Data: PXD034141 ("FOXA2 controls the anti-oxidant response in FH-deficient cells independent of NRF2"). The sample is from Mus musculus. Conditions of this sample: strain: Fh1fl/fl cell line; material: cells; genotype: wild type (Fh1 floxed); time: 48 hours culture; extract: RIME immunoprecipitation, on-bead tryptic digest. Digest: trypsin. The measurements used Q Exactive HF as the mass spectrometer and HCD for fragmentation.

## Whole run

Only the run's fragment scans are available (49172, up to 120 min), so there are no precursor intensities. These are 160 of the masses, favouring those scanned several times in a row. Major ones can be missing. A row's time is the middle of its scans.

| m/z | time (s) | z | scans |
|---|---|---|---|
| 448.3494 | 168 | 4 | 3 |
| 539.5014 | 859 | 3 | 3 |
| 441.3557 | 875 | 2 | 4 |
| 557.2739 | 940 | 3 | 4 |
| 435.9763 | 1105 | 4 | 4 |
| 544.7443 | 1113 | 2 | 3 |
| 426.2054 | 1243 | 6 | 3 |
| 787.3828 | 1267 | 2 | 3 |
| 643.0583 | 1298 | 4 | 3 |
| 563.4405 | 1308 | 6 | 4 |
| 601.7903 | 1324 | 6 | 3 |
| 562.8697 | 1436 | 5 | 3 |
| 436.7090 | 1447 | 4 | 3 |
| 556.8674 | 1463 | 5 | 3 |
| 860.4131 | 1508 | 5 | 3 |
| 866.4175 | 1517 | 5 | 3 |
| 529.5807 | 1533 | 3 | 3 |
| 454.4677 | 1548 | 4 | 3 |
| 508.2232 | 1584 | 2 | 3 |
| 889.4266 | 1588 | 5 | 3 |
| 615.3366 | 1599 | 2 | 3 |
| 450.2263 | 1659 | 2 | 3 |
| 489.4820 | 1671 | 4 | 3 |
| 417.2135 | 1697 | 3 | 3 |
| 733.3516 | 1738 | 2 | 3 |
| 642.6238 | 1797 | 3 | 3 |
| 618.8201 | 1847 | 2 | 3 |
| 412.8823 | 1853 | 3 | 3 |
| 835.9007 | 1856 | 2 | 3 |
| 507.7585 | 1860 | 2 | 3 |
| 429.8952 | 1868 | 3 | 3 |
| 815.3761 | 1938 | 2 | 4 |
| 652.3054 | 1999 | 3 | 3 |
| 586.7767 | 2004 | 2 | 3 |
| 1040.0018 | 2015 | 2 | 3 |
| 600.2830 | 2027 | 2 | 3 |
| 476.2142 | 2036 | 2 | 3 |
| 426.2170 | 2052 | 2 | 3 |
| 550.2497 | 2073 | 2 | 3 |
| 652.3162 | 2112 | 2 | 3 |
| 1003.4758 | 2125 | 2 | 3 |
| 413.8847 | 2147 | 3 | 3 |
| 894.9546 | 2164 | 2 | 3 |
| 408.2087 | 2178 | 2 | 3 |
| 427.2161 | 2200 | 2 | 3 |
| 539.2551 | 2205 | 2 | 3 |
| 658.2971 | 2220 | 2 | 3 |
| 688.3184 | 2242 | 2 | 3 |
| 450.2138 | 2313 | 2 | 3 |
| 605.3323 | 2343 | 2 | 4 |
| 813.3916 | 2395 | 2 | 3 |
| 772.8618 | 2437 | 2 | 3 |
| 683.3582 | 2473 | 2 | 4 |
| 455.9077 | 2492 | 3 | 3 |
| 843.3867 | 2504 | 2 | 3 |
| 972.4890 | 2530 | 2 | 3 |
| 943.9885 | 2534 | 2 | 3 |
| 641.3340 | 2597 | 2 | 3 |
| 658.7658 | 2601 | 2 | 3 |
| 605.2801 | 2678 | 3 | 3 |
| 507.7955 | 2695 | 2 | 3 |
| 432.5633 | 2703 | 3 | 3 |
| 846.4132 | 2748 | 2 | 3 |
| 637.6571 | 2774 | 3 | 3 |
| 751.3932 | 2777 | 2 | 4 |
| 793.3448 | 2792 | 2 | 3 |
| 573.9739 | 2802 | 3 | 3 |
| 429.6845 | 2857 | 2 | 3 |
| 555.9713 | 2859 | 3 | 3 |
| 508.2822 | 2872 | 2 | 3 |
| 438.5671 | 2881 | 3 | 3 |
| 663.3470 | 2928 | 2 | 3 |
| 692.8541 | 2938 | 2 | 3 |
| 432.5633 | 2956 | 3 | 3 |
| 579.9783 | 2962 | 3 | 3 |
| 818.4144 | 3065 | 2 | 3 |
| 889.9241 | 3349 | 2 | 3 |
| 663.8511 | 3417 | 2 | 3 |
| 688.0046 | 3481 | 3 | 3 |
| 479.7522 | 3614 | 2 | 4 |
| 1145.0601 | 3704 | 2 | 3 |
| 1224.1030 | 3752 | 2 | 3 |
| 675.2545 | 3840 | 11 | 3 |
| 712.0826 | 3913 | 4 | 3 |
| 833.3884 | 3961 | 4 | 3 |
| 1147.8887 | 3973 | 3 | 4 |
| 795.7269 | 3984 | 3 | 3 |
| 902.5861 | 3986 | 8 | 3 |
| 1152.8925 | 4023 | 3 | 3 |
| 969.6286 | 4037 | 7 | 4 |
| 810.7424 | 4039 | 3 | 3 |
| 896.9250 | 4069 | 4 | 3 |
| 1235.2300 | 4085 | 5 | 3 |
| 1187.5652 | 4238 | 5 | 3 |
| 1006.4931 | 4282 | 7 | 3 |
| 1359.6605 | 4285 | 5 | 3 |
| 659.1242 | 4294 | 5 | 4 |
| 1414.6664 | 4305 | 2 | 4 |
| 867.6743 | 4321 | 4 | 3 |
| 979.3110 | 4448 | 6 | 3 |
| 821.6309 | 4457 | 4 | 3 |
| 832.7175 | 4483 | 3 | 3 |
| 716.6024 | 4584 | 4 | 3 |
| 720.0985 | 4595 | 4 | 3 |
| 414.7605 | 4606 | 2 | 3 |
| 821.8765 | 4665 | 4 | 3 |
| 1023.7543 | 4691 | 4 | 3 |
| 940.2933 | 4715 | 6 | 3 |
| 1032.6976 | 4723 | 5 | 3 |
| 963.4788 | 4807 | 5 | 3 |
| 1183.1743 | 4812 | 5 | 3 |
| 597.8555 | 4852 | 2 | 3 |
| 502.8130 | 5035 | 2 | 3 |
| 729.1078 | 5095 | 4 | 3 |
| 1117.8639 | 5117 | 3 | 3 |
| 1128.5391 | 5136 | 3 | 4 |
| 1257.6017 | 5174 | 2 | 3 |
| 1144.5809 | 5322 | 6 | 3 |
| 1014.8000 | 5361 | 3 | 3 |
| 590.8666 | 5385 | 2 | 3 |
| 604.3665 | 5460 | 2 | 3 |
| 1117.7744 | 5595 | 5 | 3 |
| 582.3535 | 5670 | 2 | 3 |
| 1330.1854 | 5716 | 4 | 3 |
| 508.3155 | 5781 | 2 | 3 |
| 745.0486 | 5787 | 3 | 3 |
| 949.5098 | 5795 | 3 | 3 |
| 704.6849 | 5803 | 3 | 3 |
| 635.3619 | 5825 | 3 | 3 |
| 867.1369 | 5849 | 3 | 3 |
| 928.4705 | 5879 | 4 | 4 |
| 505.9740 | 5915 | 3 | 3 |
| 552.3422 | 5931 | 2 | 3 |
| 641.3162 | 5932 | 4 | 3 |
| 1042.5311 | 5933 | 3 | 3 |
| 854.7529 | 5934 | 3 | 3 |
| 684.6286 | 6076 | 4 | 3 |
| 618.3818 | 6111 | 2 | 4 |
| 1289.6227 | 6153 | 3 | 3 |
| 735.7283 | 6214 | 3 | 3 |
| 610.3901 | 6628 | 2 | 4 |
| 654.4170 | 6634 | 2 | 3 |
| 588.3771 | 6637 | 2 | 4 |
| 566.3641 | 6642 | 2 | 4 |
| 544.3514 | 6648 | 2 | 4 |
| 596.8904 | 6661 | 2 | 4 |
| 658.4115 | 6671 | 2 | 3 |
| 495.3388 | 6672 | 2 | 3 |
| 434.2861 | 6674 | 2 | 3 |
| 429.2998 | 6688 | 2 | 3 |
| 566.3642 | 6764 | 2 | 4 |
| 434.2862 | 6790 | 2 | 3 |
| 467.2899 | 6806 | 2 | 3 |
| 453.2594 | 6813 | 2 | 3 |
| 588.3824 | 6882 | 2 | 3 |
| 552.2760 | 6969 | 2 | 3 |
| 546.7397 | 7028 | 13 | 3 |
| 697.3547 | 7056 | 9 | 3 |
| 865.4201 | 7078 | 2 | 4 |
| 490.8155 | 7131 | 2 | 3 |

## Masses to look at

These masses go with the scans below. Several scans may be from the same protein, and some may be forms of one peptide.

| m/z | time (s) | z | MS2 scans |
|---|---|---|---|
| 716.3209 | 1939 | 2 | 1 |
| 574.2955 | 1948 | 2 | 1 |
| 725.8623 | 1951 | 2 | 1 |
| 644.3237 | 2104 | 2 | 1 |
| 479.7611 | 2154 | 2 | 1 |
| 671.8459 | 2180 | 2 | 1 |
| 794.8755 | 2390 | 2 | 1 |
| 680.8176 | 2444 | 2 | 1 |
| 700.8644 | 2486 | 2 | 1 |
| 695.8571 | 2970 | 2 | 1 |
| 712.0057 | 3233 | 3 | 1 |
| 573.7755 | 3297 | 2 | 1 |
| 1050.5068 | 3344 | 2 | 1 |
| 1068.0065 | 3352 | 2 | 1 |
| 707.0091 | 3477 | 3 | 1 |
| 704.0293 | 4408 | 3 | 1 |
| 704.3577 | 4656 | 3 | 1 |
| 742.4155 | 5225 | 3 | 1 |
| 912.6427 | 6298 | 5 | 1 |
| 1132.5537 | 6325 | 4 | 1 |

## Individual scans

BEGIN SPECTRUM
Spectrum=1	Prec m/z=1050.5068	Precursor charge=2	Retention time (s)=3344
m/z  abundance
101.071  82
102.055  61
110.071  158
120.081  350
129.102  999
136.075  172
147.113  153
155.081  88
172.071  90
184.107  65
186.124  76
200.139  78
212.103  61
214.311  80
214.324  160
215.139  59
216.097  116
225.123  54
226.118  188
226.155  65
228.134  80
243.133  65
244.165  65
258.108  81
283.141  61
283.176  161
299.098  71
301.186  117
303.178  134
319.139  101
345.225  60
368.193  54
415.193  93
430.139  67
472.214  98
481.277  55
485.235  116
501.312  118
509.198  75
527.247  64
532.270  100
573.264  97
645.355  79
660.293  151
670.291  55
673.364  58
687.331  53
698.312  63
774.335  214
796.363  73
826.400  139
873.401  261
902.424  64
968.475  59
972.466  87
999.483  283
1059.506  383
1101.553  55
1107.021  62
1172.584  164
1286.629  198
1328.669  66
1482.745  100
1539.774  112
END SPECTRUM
Ranking: {"LSGDGMGPVNISVVNSTGGN[Ammonia-loss]GGK": "70%"}
From: Keratin, type II cytoskeletal 7 (Krt7, Q9DCV7) (or a close relative), if the peptide is right
Assigned peaks:
y1-H2O	129.102
y1	147.113
y2-H2O	186.124
internal TGG	216.097
internal GPVN	368.193
y5	415.193
y6	472.214
y7	573.264
y8	660.293
y9	774.335
b9-H2O	796.363
y10	873.401
y11	972.466
y12	1059.506
y13	1172.584
y14	1286.629
y16	1482.745
y17	1539.774

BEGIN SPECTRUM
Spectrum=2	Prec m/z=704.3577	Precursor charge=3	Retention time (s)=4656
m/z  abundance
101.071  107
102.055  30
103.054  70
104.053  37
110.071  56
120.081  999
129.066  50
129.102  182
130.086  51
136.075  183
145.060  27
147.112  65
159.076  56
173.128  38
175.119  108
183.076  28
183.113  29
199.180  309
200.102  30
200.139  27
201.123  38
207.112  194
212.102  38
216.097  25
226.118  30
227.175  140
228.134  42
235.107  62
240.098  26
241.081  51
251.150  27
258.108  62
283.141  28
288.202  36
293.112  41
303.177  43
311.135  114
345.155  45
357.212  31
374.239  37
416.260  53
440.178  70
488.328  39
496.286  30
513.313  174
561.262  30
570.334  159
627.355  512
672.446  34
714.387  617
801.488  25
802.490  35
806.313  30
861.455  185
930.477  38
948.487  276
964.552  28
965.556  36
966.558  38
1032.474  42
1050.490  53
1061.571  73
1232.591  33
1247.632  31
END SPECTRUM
Ranking: {"LIFGGTMGSN[Deamidated]ALSFSGGPGALR": "95%"}
From: Keratin, type II cytoskeletal 7 (Krt7, Q9DCV7) (or a close relative)
Assigned peaks:
internal GA-CO	101.071
immonium M	104.053
immonium F	120.081
internal GA	129.066
internal GS	145.060
internal GT	159.076
internal LS-CO	173.128
y1	175.119
internal LS-H2O	183.113
a2	199.180
internal LS	201.123
internal SF-CO	207.112
internal GGP	212.102
internal GGT	216.097
internal PGA	226.118
b2	227.175
internal SF	235.107
internal GPGA	283.141
y2	288.202
b3	374.239
y4	416.260
y5-NH3	496.286
y5	513.313
y6	570.334
y7	627.355
y8	714.387
y9	861.455
y10-H2O	930.477
y10	948.487
b11-H2O	1032.474
b11	1050.490
y11	1061.571
b13-H2O	1232.591
y13	1247.632

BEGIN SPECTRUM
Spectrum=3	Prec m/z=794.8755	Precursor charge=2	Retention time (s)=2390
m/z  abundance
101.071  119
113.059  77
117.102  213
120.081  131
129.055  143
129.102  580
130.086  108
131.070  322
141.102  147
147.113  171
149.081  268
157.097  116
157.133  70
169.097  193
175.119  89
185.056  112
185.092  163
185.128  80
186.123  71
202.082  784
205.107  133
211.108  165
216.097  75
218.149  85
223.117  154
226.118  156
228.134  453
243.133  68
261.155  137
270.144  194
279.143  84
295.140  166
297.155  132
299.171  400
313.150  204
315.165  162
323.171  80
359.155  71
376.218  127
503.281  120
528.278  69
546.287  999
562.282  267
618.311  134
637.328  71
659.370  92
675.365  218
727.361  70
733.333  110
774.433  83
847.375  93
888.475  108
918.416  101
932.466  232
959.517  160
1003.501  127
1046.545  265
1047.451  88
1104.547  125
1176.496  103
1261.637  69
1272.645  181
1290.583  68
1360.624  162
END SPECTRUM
Ranking: {"DDPSQSANVLGETQK": "40%"}
Assigned peaks:
immonium Q	101.071
y1-H2O	129.102
y1-NH3	130.086
y1	147.113
y3	376.218
y5	562.282
y6	675.365
y7	774.433
y8	888.475
y9	959.517
y10	1046.545
y12	1261.637

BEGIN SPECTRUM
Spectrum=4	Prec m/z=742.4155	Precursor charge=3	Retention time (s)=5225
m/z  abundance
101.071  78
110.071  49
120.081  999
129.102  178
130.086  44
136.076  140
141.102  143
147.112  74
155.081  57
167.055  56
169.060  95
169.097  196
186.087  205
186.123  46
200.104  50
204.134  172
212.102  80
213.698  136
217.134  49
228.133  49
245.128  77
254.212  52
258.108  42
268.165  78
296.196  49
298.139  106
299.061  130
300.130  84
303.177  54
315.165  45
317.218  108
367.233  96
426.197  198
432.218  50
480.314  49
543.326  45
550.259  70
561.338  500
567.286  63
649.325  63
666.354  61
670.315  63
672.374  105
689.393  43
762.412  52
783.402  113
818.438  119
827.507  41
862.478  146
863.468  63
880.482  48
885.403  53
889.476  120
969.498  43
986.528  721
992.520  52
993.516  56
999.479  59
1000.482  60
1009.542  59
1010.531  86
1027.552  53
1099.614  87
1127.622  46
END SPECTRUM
Ranking: {"ANNPGIVLTFVLPAEQPFLGK": "99%"}
From: Probable ATP-dependent RNA helicase DDX56 (Ddx56, Q9D0R4)
Assigned peaks:
immonium Q	101.071
immonium F	120.081
y1-H2O	129.102
y1-NH3	130.086
internal PA-CO	141.102
y1	147.112
internal PG	155.081
b2-NH3	169.060
internal PA	169.097
b2	186.087
y2-H2O	186.123
y2	204.134
internal NP	212.102
internal PF-CO	217.134
internal PF	245.128
internal EQ	258.108
internal PGI	268.165
internal PAE	298.139
b3	300.130
y3	317.218
internal PGIV	367.233
internal PAEQ	426.197
internal PGIVL	480.314
b6-NH3	550.259
y5	561.338
b6	567.286
b7-NH3	649.325
b7	666.354
internal PAEQPF	670.315
y6-NH3	672.374
y6	689.393
b8-NH3	762.412
y7	818.438
b9-H2O	862.478
b9-NH3	863.468
b9	880.482
y8	889.476
y9-NH3	969.498
y9	986.528
b10-H2O	1009.542
b10-NH3	1010.531
b10	1027.552
y10	1099.614

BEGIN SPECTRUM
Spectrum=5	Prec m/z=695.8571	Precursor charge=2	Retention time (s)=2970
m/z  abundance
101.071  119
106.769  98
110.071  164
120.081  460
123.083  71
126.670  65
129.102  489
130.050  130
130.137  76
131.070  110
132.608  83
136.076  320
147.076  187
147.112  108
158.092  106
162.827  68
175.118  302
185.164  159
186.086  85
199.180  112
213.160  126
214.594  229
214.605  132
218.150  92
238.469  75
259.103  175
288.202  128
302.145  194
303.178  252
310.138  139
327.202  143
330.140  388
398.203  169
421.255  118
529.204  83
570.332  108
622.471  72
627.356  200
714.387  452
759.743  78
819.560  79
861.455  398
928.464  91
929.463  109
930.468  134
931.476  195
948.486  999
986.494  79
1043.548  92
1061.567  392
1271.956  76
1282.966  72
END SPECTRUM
Relative to scan 2, the neutral mass is about 720.35 Da lighter. Recurring here: scan 2's y1, y2, y6, y7, y8, y9, y10 and y11. Shifted by that mass: scan 2's b11 to 330.140 (b4 here).
Ranking: {"GSNALSFSGGPGALR": "99%"}
From: Keratin, type II cytoskeletal 7 (Krt7, Q9DCV7) (or a close relative)
Assigned peaks:
immonium F	120.081
y1-NH3	158.092
y1	175.118
internal NA	186.086
b3	259.103
y2	288.202
a4	302.145
b4	330.140
y6	570.332
y7	627.356
y8	714.387
y9	861.455
y10-H2O	930.468
y10	948.486
y11	1061.567

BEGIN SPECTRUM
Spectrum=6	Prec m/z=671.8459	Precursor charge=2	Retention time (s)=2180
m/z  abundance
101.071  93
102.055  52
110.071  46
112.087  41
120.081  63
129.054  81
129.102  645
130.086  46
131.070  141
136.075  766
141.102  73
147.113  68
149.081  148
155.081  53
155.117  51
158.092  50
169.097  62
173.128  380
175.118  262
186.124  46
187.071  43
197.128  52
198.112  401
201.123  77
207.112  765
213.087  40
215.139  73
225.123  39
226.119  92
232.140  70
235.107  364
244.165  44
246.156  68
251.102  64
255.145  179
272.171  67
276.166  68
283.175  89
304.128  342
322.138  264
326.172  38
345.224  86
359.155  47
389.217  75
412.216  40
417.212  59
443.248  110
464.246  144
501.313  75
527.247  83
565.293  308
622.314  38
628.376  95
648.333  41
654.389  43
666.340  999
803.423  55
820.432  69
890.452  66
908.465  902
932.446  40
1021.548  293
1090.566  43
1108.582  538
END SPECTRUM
Ranking: {"AYSIK[Glutaryl]TTSTTR": "90%"}
From: Keratin, type II cytoskeletal 7 (Krt7, Q9DCV7) (or a close relative)
Assigned peaks:
immonium R-NH3	112.087
immonium Y	136.075
y1-NH3	158.092
internal SI-CO	173.128
y1	175.118
internal SI	201.123
a2	207.112
b2	235.107
internal YS	251.102
y2	276.166
b3-H2O	304.128
b3	322.138
b4-H2O	417.212
internal SIK[Glutaryl]	443.248
y4	464.246
y5	565.293
y6-H2O	648.333
y6	666.340
y7-H2O	890.452
y7	908.465
y8	1021.548
y9-H2O	1090.566
y9	1108.582

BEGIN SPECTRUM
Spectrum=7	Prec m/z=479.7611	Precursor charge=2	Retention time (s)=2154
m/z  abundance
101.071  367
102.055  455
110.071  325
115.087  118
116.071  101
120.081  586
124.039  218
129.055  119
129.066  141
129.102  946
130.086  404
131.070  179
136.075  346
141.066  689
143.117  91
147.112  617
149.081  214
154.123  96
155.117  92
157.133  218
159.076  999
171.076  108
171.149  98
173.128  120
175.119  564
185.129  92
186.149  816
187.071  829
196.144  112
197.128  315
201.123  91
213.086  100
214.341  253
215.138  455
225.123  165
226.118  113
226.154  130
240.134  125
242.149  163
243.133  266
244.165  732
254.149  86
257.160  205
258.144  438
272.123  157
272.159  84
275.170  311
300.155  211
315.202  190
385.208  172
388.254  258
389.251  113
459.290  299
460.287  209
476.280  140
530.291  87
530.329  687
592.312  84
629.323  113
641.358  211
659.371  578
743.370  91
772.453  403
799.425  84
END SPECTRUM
Ranking: {"GELEAALQK": "99%"}
From: Keratin, type II cytoskeletal 7 (Krt7, Q9DCV7) (or a close relative)
Assigned peaks:
immonium Q	101.071
immonium E	102.055
y1-H2O	129.102
y1-NH3	130.086
y1	147.112
a2	159.076
b2	187.071
y2-H2O	257.160
y2-NH3	258.144
internal EAA	272.123
a3	272.159
y2	275.170
b3	300.155
internal LEAA	385.208
y3	388.254
y4	459.290
y5	530.329
y6-H2O	641.358
y6	659.371
y7	772.453

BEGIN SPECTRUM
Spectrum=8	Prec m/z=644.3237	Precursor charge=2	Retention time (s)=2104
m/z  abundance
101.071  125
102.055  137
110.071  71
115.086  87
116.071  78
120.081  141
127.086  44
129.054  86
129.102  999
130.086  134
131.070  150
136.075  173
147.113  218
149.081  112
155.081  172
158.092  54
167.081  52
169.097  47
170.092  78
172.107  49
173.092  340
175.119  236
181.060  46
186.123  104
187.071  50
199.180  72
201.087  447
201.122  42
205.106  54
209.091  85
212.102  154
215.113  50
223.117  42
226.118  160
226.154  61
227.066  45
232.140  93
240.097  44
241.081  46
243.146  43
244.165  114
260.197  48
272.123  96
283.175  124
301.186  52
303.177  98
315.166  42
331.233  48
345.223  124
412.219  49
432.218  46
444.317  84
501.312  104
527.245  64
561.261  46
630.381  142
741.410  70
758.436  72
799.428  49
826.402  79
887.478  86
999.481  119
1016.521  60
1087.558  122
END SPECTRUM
Ranking: {"AEAEEQGELAIK": "99%"}
From: Keratin, type II cytoskeletal 7 (Krt7, Q9DCV7) (or a close relative)
Assigned peaks:
immonium Q	101.071
immonium E	102.055
y1-H2O	129.102
y1-NH3	130.086
y1	147.113
a2	173.092
b2	201.087
y2	260.197
b3	272.123
y3	331.233
y4	444.317
y6	630.381
y7-NH3	741.410
y7	758.436
y8	887.478
y9	1016.521
y10	1087.558

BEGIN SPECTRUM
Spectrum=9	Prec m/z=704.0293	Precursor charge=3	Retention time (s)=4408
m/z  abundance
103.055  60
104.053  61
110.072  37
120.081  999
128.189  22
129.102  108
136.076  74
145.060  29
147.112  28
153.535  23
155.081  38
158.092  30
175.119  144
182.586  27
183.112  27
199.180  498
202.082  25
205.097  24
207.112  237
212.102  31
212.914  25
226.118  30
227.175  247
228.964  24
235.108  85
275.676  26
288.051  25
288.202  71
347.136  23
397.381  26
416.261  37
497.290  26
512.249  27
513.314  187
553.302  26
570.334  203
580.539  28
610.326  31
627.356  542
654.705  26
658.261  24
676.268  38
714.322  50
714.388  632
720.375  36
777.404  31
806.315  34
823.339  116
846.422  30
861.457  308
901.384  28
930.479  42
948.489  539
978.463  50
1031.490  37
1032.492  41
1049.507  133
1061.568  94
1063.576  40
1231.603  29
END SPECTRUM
Relative to scan 2, the neutral mass is about 0.99 Da lighter. The peaks in common include scan 2's y4, y5, y6, y7, y8, y9, y10 and y11. Shifted by that mass: that scan's b11 to 1049.507.
Ranking: {"LIFGGTMGSNALSFSGGPGALR": "99%"}
From: Keratin, type II cytoskeletal 7 (Krt7, Q9DCV7) (or a close relative)
Assigned peaks:
immonium M	104.053
immonium F	120.081
internal GS	145.060
internal GP	155.081
y1-NH3	158.092
y1	175.119
a2	199.180
internal SN	202.082
internal FG	205.097
internal SF-CO	207.112
internal GGP	212.102
internal PGA	226.118
b2	227.175
internal SF	235.108
y2	288.202
internal GGTM	347.136
y4	416.261
y5	513.314
y6	570.334
y7-NH3	610.326
y7	627.356
y8	714.388
b7	720.375
b9-H2O	846.422
y9	861.457
y10-H2O	930.479
y10	948.489
b10	978.463
b11-H2O	1031.490
b11-H2O M+1	1032.492
b11	1049.507
y11	1061.568
b13-H2O	1231.603

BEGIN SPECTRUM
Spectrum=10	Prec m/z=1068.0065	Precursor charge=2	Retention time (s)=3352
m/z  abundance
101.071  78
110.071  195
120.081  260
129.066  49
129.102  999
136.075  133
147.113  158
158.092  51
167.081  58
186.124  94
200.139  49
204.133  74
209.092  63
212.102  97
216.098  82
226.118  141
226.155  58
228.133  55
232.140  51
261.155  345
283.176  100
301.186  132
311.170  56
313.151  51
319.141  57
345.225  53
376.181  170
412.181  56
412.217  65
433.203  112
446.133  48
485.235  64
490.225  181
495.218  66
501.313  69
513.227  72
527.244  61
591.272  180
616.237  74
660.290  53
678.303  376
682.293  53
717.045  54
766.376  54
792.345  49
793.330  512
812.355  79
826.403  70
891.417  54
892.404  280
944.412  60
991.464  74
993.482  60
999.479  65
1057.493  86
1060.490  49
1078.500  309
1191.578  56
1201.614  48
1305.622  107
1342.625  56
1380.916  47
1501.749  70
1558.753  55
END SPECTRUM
Ranking: {"LSGDGM[Oxidation]GPVNISVVN[Deamidated]STGGN[Deamidated]GGK": "99%"}
From: Keratin, type II cytoskeletal 7 (Krt7, Q9DCV7) (or a close relative)
Assigned peaks:
y1-H2O	129.102
y1	147.113
y2-H2O	186.124
internal NI-CO	200.139
y2	204.133
internal TGG	216.098
internal NI	228.133
y3	261.155
internal PVN	311.170
y4	376.181
b5-H2O	412.181
y5	433.203
y6	490.225
b6-CH4SO	513.227
y7	591.272
b7-H2O	616.237
y8-H2O	660.290
y8	678.303
b9-CH4SO	766.376
y9	793.330
b9-H2O	812.355
y10	892.404
b10	944.412
y11	991.464
b11	1057.493
y12-H2O	1060.490
y12	1078.500
y13	1191.578
y14	1305.622
y16	1501.749
y17	1558.753

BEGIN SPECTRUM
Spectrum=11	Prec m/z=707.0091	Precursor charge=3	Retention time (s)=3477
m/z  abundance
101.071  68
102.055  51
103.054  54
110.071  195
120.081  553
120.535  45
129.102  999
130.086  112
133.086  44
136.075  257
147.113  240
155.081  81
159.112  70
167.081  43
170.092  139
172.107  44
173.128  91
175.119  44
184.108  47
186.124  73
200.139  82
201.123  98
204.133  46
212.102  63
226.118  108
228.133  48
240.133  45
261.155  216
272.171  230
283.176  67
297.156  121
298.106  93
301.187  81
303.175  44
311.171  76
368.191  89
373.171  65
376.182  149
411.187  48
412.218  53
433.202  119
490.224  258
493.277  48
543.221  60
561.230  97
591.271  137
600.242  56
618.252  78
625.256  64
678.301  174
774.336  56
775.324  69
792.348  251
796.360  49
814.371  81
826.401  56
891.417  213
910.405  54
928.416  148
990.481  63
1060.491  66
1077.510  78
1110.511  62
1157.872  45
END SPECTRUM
Ranking: {"LSGDGMGPVNISVVNSTGGN[Deamidated]GGK isolated at M+1": "90%"}
From: Keratin, type II cytoskeletal 7 (Krt7, Q9DCV7) (or a close relative)
Assigned peaks:
y1-H2O	129.102
y1-NH3	130.086
y1	147.113
internal GP	155.081
a2	173.128
y2-H2O	186.124
internal NI-CO	200.139
b2	201.123
y2	204.133
internal NI	228.133
b3-H2O	240.133
y3	261.155
internal PVN	311.171
internal GPVN	368.191
b4	373.171
y4	376.182
y5	433.202
y6	490.224
b6-H2O	543.221
b6	561.230
y7	591.271
b7-H2O	600.242
b7	618.252
y8	678.301
y9-H2O	774.336
y9-NH3	775.324
y9	792.348
b9-H2O	796.360
b9	814.371
y10	891.417
b10-H2O	910.405
b10	928.416
y11	990.481
y12-NH3	1060.491
y12	1077.510
b12-H2O	1110.511

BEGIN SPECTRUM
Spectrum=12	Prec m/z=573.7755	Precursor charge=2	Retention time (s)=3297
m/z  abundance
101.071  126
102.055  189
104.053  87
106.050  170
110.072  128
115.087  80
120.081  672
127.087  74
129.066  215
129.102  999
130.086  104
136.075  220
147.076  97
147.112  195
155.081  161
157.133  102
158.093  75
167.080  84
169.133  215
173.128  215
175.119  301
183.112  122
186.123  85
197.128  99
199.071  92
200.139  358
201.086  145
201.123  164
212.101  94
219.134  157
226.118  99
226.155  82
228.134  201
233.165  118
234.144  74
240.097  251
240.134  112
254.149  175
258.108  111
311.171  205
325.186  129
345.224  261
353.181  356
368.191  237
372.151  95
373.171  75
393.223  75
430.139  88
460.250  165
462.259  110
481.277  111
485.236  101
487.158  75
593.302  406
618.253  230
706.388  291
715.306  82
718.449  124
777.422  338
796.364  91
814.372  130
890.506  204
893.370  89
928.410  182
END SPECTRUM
Ranking: {"LSGDGMGPVNIS": "99%"}
From: Keratin, type II cytoskeletal 7 (Krt7, Q9DCV7) (or a close relative)
Assigned peaks:
immonium M	104.053
y1	106.050
a2	173.128
b2-H2O	183.112
b2	201.123
y2	219.134
b3-H2O	240.134
b4	373.171
b7	618.253
b8	715.306
b9-H2O	796.364
b9	814.372
b10	928.410

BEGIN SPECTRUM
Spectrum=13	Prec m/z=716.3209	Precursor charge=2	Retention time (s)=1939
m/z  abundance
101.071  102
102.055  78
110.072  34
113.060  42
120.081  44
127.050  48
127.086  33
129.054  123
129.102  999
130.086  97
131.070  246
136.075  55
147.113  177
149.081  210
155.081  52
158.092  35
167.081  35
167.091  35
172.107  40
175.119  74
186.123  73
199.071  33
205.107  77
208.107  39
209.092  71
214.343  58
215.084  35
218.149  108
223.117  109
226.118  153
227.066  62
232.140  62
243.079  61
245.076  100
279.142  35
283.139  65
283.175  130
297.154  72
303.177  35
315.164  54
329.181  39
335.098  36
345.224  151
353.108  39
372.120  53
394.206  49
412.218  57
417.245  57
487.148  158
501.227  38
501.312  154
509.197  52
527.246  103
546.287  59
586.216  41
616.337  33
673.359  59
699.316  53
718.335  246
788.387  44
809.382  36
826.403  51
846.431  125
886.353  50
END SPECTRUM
Ranking: {"[Gln->pyro-Glu]-QMEDVKGDEAQAK": "99%"}
From: Cingulin-like protein 1 (Cgnl1, Q6AW69)
Assigned peaks:
immonium Q	101.071
immonium E	102.055
y1-H2O	129.102
y1-NH3	130.086
y1	147.113
a2	215.084
y2	218.149
b2	243.079
y3-NH3	329.181
b3	372.120
y4	417.245
b4	487.148
y5	546.287
b5	586.216
y7	718.335
y8	846.431
b8	886.353

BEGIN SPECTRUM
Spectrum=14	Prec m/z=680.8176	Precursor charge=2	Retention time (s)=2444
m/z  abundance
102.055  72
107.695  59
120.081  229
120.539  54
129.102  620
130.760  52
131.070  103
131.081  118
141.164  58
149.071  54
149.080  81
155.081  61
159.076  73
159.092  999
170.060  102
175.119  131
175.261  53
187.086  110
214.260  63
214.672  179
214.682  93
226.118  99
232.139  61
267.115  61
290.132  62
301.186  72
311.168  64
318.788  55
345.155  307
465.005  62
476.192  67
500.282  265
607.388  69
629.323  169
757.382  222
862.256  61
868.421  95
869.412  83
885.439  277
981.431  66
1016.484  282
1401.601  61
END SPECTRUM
Ranking: {"SAWMQQEPVER": "99%"}
From: Ribosome biogenesis protein BOP1 (Bop1, P97452)
Assigned peaks:
immonium E	102.055
a2	131.081
b2	159.076
immonium W	159.092
y1	175.119
b3	345.155
b4	476.192
y4	500.282
y5	629.323
y6	757.382
y7-NH3	868.421
y7	885.439
y8	1016.484

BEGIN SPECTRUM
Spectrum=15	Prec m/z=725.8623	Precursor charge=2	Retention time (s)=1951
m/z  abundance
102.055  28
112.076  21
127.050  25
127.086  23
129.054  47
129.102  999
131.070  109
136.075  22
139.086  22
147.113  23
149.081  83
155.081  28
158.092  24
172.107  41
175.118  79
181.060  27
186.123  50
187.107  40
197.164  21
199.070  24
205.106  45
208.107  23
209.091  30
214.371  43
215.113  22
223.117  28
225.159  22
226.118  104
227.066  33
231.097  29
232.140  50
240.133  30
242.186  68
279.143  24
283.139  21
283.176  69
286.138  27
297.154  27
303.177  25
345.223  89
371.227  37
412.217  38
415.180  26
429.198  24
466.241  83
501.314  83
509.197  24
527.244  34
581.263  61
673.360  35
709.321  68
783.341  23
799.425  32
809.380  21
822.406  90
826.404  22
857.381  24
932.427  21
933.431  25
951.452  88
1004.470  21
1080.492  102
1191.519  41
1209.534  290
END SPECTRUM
Ranking: {"LKEEELQDYQR": "99%"}
From: Cingulin-like protein 1 (Cgnl1, Q6AW69)
Assigned peaks:
immonium E	102.055
immonium Y	136.075
y1-NH3	158.092
y1	175.118
b2-NH3	225.159
b2	242.186
y2	303.177
b3	371.227
y3	466.241
y4	581.263
y5	709.321
y6	822.406
y7-H2O	933.431
y7	951.452
y8	1080.492
y9-H2O	1191.519
y9	1209.534

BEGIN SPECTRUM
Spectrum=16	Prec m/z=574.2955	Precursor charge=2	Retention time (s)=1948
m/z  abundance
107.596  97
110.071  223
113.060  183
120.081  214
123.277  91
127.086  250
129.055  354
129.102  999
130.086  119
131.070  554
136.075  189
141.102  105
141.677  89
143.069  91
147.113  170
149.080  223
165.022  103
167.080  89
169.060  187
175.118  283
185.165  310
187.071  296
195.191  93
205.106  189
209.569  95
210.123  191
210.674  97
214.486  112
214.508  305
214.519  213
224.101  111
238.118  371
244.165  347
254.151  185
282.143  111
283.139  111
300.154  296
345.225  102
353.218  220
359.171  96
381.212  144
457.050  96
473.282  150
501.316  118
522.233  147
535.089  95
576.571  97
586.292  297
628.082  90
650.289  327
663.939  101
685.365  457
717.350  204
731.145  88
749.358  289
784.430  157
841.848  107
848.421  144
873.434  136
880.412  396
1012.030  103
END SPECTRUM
Ranking: {"EGLVVQM[Oxidation]EAR": "90%"}
From: Cingulin-like protein 1 (Cgnl1, Q6AW69)
Assigned peaks:
b2-H2O	169.060
y1	175.118
b2	187.071
b3-H2O	282.143
b3	300.154
b4-H2O	381.212
y4	522.233
y5-CH4SO	586.292
y5	650.289
y6	749.358
y7-CH4SO	784.430
y7	848.421

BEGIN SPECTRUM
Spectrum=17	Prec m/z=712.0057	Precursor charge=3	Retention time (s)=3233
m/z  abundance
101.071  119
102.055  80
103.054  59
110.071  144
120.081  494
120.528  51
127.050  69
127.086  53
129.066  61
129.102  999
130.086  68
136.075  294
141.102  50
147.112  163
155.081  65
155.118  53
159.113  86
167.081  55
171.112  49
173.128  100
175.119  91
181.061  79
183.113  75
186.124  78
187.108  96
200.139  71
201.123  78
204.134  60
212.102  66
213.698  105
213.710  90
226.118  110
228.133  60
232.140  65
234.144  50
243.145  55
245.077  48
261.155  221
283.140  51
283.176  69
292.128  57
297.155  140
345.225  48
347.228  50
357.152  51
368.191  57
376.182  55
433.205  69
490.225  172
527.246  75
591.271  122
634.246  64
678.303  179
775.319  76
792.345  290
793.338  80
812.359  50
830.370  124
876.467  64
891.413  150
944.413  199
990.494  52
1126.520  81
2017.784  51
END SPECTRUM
Compared with scan 10, this peptide measures about 1.00 Da lighter. Shared peaks include that scan's y1, y2, y3, y4, y5, y6, y7 and y8. Shifted by that mass: scan 10's y9 to 792.345, y10 to 891.413.
Ranking: {"LSGDGM[Oxidation]GPVNISVVNSTGGN[Deamidated]GGK": "99%"}
From: Keratin, type II cytoskeletal 7 (Krt7, Q9DCV7) (or a close relative)
Assigned peaks:
y1-H2O	129.102
y1-NH3	130.086
y1	147.112
a2	173.128
b2-H2O	183.113
y2-H2O	186.124
y2-NH3	187.108
b2	201.123
y2	204.134
y3-H2O	243.145
y3	261.155
internal GPVN	368.191
y4	376.182
y5	433.205
y6	490.225
y7	591.271
b7	634.246
y8	678.303
y9-NH3	775.319
y9	792.345
b9-H2O	812.359
b9	830.370
y10	891.413
b10	944.413
b12-H2O	1126.520

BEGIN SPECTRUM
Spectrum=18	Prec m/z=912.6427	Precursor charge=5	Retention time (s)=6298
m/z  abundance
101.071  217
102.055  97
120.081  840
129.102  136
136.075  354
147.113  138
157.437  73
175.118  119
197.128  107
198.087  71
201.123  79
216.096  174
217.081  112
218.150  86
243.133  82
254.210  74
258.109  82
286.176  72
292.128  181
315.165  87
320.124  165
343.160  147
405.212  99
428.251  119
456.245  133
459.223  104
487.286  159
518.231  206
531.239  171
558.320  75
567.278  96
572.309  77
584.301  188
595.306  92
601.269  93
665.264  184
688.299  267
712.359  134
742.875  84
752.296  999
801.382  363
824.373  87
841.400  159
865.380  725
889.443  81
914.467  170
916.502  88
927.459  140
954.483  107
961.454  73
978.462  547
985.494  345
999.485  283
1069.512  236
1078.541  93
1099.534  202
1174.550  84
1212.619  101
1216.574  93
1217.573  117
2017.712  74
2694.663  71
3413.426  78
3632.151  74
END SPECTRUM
Ranking: {"LDNLQQEIDFLTALYQAELSQM[Oxidation]QTQISETNVILSM[Oxidation]DNNR": "90%"}
From: Keratin, type II cytoskeletal 1 (KRT1, P04264, Homo sapiens) (or a close relative), a common contaminant
Assigned peaks:
immonium Q	101.071
immonium E	102.055
immonium F	120.081
immonium Y	136.075
y1	175.118
internal SQ-H2O	198.087
a2	201.123
internal SQ	216.096
internal SE	217.081
internal EI	243.133
internal QE	258.109
internal LTA	286.176
internal YQ	292.128
a3	315.165
b3	343.160
internal LYQ	405.212
a4	428.251
b4	456.245
y4	518.231
b5-NH3	567.278
b5	584.301
y5-CH4SO	601.269
y5	665.264
y6-CH4SO	688.299
b6	712.359
y6	752.296
y7-CH4SO	801.382
b7-NH3	824.373
b7	841.400
y7	865.380
y8-CH4SO	914.467
b8	954.483
y8	978.462
b9	1069.512
y10-NH3	1174.550
b10	1216.574
b10 M+1	1217.573
Probable second peptide in the scan: QIEQLLELLTTEILNPDSQAPSGVK (3+, m/z 912.83): y1 147.113, y5 487.286, y6 558.320, y10 985.494, y11 1099.534, y12 1212.619

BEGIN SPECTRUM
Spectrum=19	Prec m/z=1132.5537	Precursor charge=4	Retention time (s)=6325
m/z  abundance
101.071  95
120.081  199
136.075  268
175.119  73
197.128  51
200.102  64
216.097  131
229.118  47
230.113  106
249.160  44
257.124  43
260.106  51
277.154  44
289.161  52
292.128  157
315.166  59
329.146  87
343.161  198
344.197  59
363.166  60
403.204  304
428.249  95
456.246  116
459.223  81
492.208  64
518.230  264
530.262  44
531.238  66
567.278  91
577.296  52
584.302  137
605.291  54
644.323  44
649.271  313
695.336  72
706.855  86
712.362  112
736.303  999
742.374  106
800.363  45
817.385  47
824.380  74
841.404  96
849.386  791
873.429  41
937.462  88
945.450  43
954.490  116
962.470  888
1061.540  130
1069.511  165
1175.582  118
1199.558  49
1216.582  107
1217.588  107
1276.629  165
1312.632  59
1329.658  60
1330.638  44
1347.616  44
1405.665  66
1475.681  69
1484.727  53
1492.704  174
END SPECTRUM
Against scan 18, this peptide measures about 31.99 Da lighter. Recurring here: scan 18's b5, b6, b7, b8, b9, b10, y1 and y4.
Ranking: {"LDNLQQEIDFLTALYQAELSQMQTQISETNVILSMDNNR": "99%"}
From: Keratin, type II cytoskeletal 1 (KRT1, P04264, Homo sapiens) (or a close relative), a common contaminant
Assigned peaks:
immonium Q	101.071
immonium F	120.081
immonium Y	136.075
y1	175.119
internal QA	200.102
internal SQ	216.097
b2	229.118
internal QT	230.113
internal LY-CO	249.160
internal QQ	257.124
internal QM	260.106
internal LY	277.154
y2	289.161
internal YQ	292.128
a3	315.166
internal QAE	329.146
b3	343.161
internal YQA	363.166
y3	403.204
a4	428.249
b4	456.246
internal YQAE	492.208
y4	518.230
b5-NH3	567.278
b5	584.302
y5	649.271
b6-NH3	695.336
b6	712.362
y6	736.303
b7-NH3	824.380
b7	841.404
y7	849.386
b8-NH3	937.462
y8-NH3	945.450
b8	954.490
y8	962.470
y9	1061.540
b9	1069.511
y10	1175.582
b10-NH3	1199.558
b10	1216.582
b10 M+1	1217.588
y11	1276.629
b11-NH3	1312.632
b11	1329.658
y12	1405.665
y13-NH3	1475.681
b13-NH3	1484.727
y13	1492.704

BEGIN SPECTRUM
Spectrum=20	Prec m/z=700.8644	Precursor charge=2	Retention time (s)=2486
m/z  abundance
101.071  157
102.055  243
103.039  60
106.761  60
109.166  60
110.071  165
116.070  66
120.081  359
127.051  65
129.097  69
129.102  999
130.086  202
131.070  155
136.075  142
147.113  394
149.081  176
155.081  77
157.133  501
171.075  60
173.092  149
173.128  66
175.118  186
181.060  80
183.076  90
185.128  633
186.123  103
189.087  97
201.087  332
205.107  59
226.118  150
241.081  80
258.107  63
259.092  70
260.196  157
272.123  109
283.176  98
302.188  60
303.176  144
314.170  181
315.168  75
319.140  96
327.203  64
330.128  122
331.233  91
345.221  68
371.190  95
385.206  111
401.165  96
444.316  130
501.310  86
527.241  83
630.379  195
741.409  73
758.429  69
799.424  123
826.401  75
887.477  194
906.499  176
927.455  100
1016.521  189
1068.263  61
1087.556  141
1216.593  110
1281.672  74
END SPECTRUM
Compared with scan 8, the neutral mass is about 113.08 Da heavier. Shared peaks include that scan's y2, y3, y4, y6, y7, y8, y9 and y10. Shifted by that mass: scan 8's b2 to 314.170 (b3 here), b3 to 385.206 (b4 here).
Ranking: {"IAEAEEQGELAIK": "99%"}
From: Keratin, type II cytoskeletal 7 (Krt7, Q9DCV7) (or a close relative)
Assigned peaks:
immonium Q	101.071
immonium E	102.055
y1-H2O	129.102
y1-NH3	130.086
y1	147.113
a2	157.133
b2	185.128
y2	260.196
internal AEA	272.123
b3	314.170
internal EAE	330.128
y3	331.233
internal GELA	371.190
b4	385.206
internal AEAE	401.165
y4	444.316
y6	630.379
y7-NH3	741.409
y7	758.429
y8	887.477
y9	1016.521
y10	1087.556
y11	1216.593

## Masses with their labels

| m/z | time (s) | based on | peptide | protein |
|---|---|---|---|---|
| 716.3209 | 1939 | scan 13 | [Gln->pyro-Glu]-QMEDVKGDEAQAK | Cgnl1 |
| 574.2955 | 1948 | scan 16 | EGLVVQM[Oxidation]EAR | Cgnl1 |
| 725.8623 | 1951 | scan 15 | LKEEELQDYQR | Cgnl1 |
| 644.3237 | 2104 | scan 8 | AEAEEQGELAIK | Krt7 (or a close relative) |
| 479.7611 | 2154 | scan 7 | GELEAALQK | Krt7 (or a close relative) |
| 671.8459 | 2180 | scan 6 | AYSIK[Glutaryl]TTSTTR | Krt7 (or a close relative) |
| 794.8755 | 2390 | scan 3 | DDPSQSANVLGETQK (only a guess) | - |
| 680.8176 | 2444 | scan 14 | SAWMQQEPVER | Bop1 |
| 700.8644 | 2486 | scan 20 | IAEAEEQGELAIK | Krt7 (or a close relative) |
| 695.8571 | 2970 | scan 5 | GSNALSFSGGPGALR | Krt7 (or a close relative) |
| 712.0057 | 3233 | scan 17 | LSGDGM[Oxidation]GPVNISVVNSTGGN[Deamidated]GGK | Krt7 (or a close relative) |
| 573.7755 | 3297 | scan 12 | LSGDGMGPVNIS | Krt7 (or a close relative) |
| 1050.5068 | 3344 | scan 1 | LSGDGMGPVNISVVNSTGGN[Ammonia-loss]GGK (uncertain) | Krt7 (or a close relative), if the peptide is right |
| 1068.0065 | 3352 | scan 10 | LSGDGM[Oxidation]GPVNISVVN[Deamidated]STGGN[Deamidated]GGK | Krt7 (or a close relative) |
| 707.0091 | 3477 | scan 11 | LSGDGMGPVNISVVNSTGGN[Deamidated]GGK isolated at M+1 | Krt7 (or a close relative) |
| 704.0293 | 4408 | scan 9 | LIFGGTMGSNALSFSGGPGALR | Krt7 (or a close relative) |
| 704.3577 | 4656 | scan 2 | LIFGGTMGSN[Deamidated]ALSFSGGPGALR | Krt7 (or a close relative) |
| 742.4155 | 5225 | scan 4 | ANNPGIVLTFVLPAEQPFLGK | Ddx56 |
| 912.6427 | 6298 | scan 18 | LDNLQQEIDFLTALYQAELSQM[Oxidation]QTQISETNVILSM[Oxidation]DNNR | KRT1 of Homo sapiens (or a close relative), a contaminant |
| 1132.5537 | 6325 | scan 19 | LDNLQQEIDFLTALYQAELSQMQTQISETNVILSMDNNR | KRT1 of Homo sapiens (or a close relative), a contaminant |

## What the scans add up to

- Scans 2, 5, 6, 7, 8, 9, 10, 11, 12, 17 and 20: 8 peptides of Keratin, type II cytoskeletal 7 (Krt7, Q9DCV7). These scans cover residues 330-342, 349-357 and 397-452 of its 457 residues. Scan 1 may belong here too.
- Scans 13, 15 and 16: 3 peptides of Cingulin-like protein 1 (Cgnl1, Q6AW69). These scans cover residues 847-859, 1012-1022 and 1141-1150 of its 1297 residues.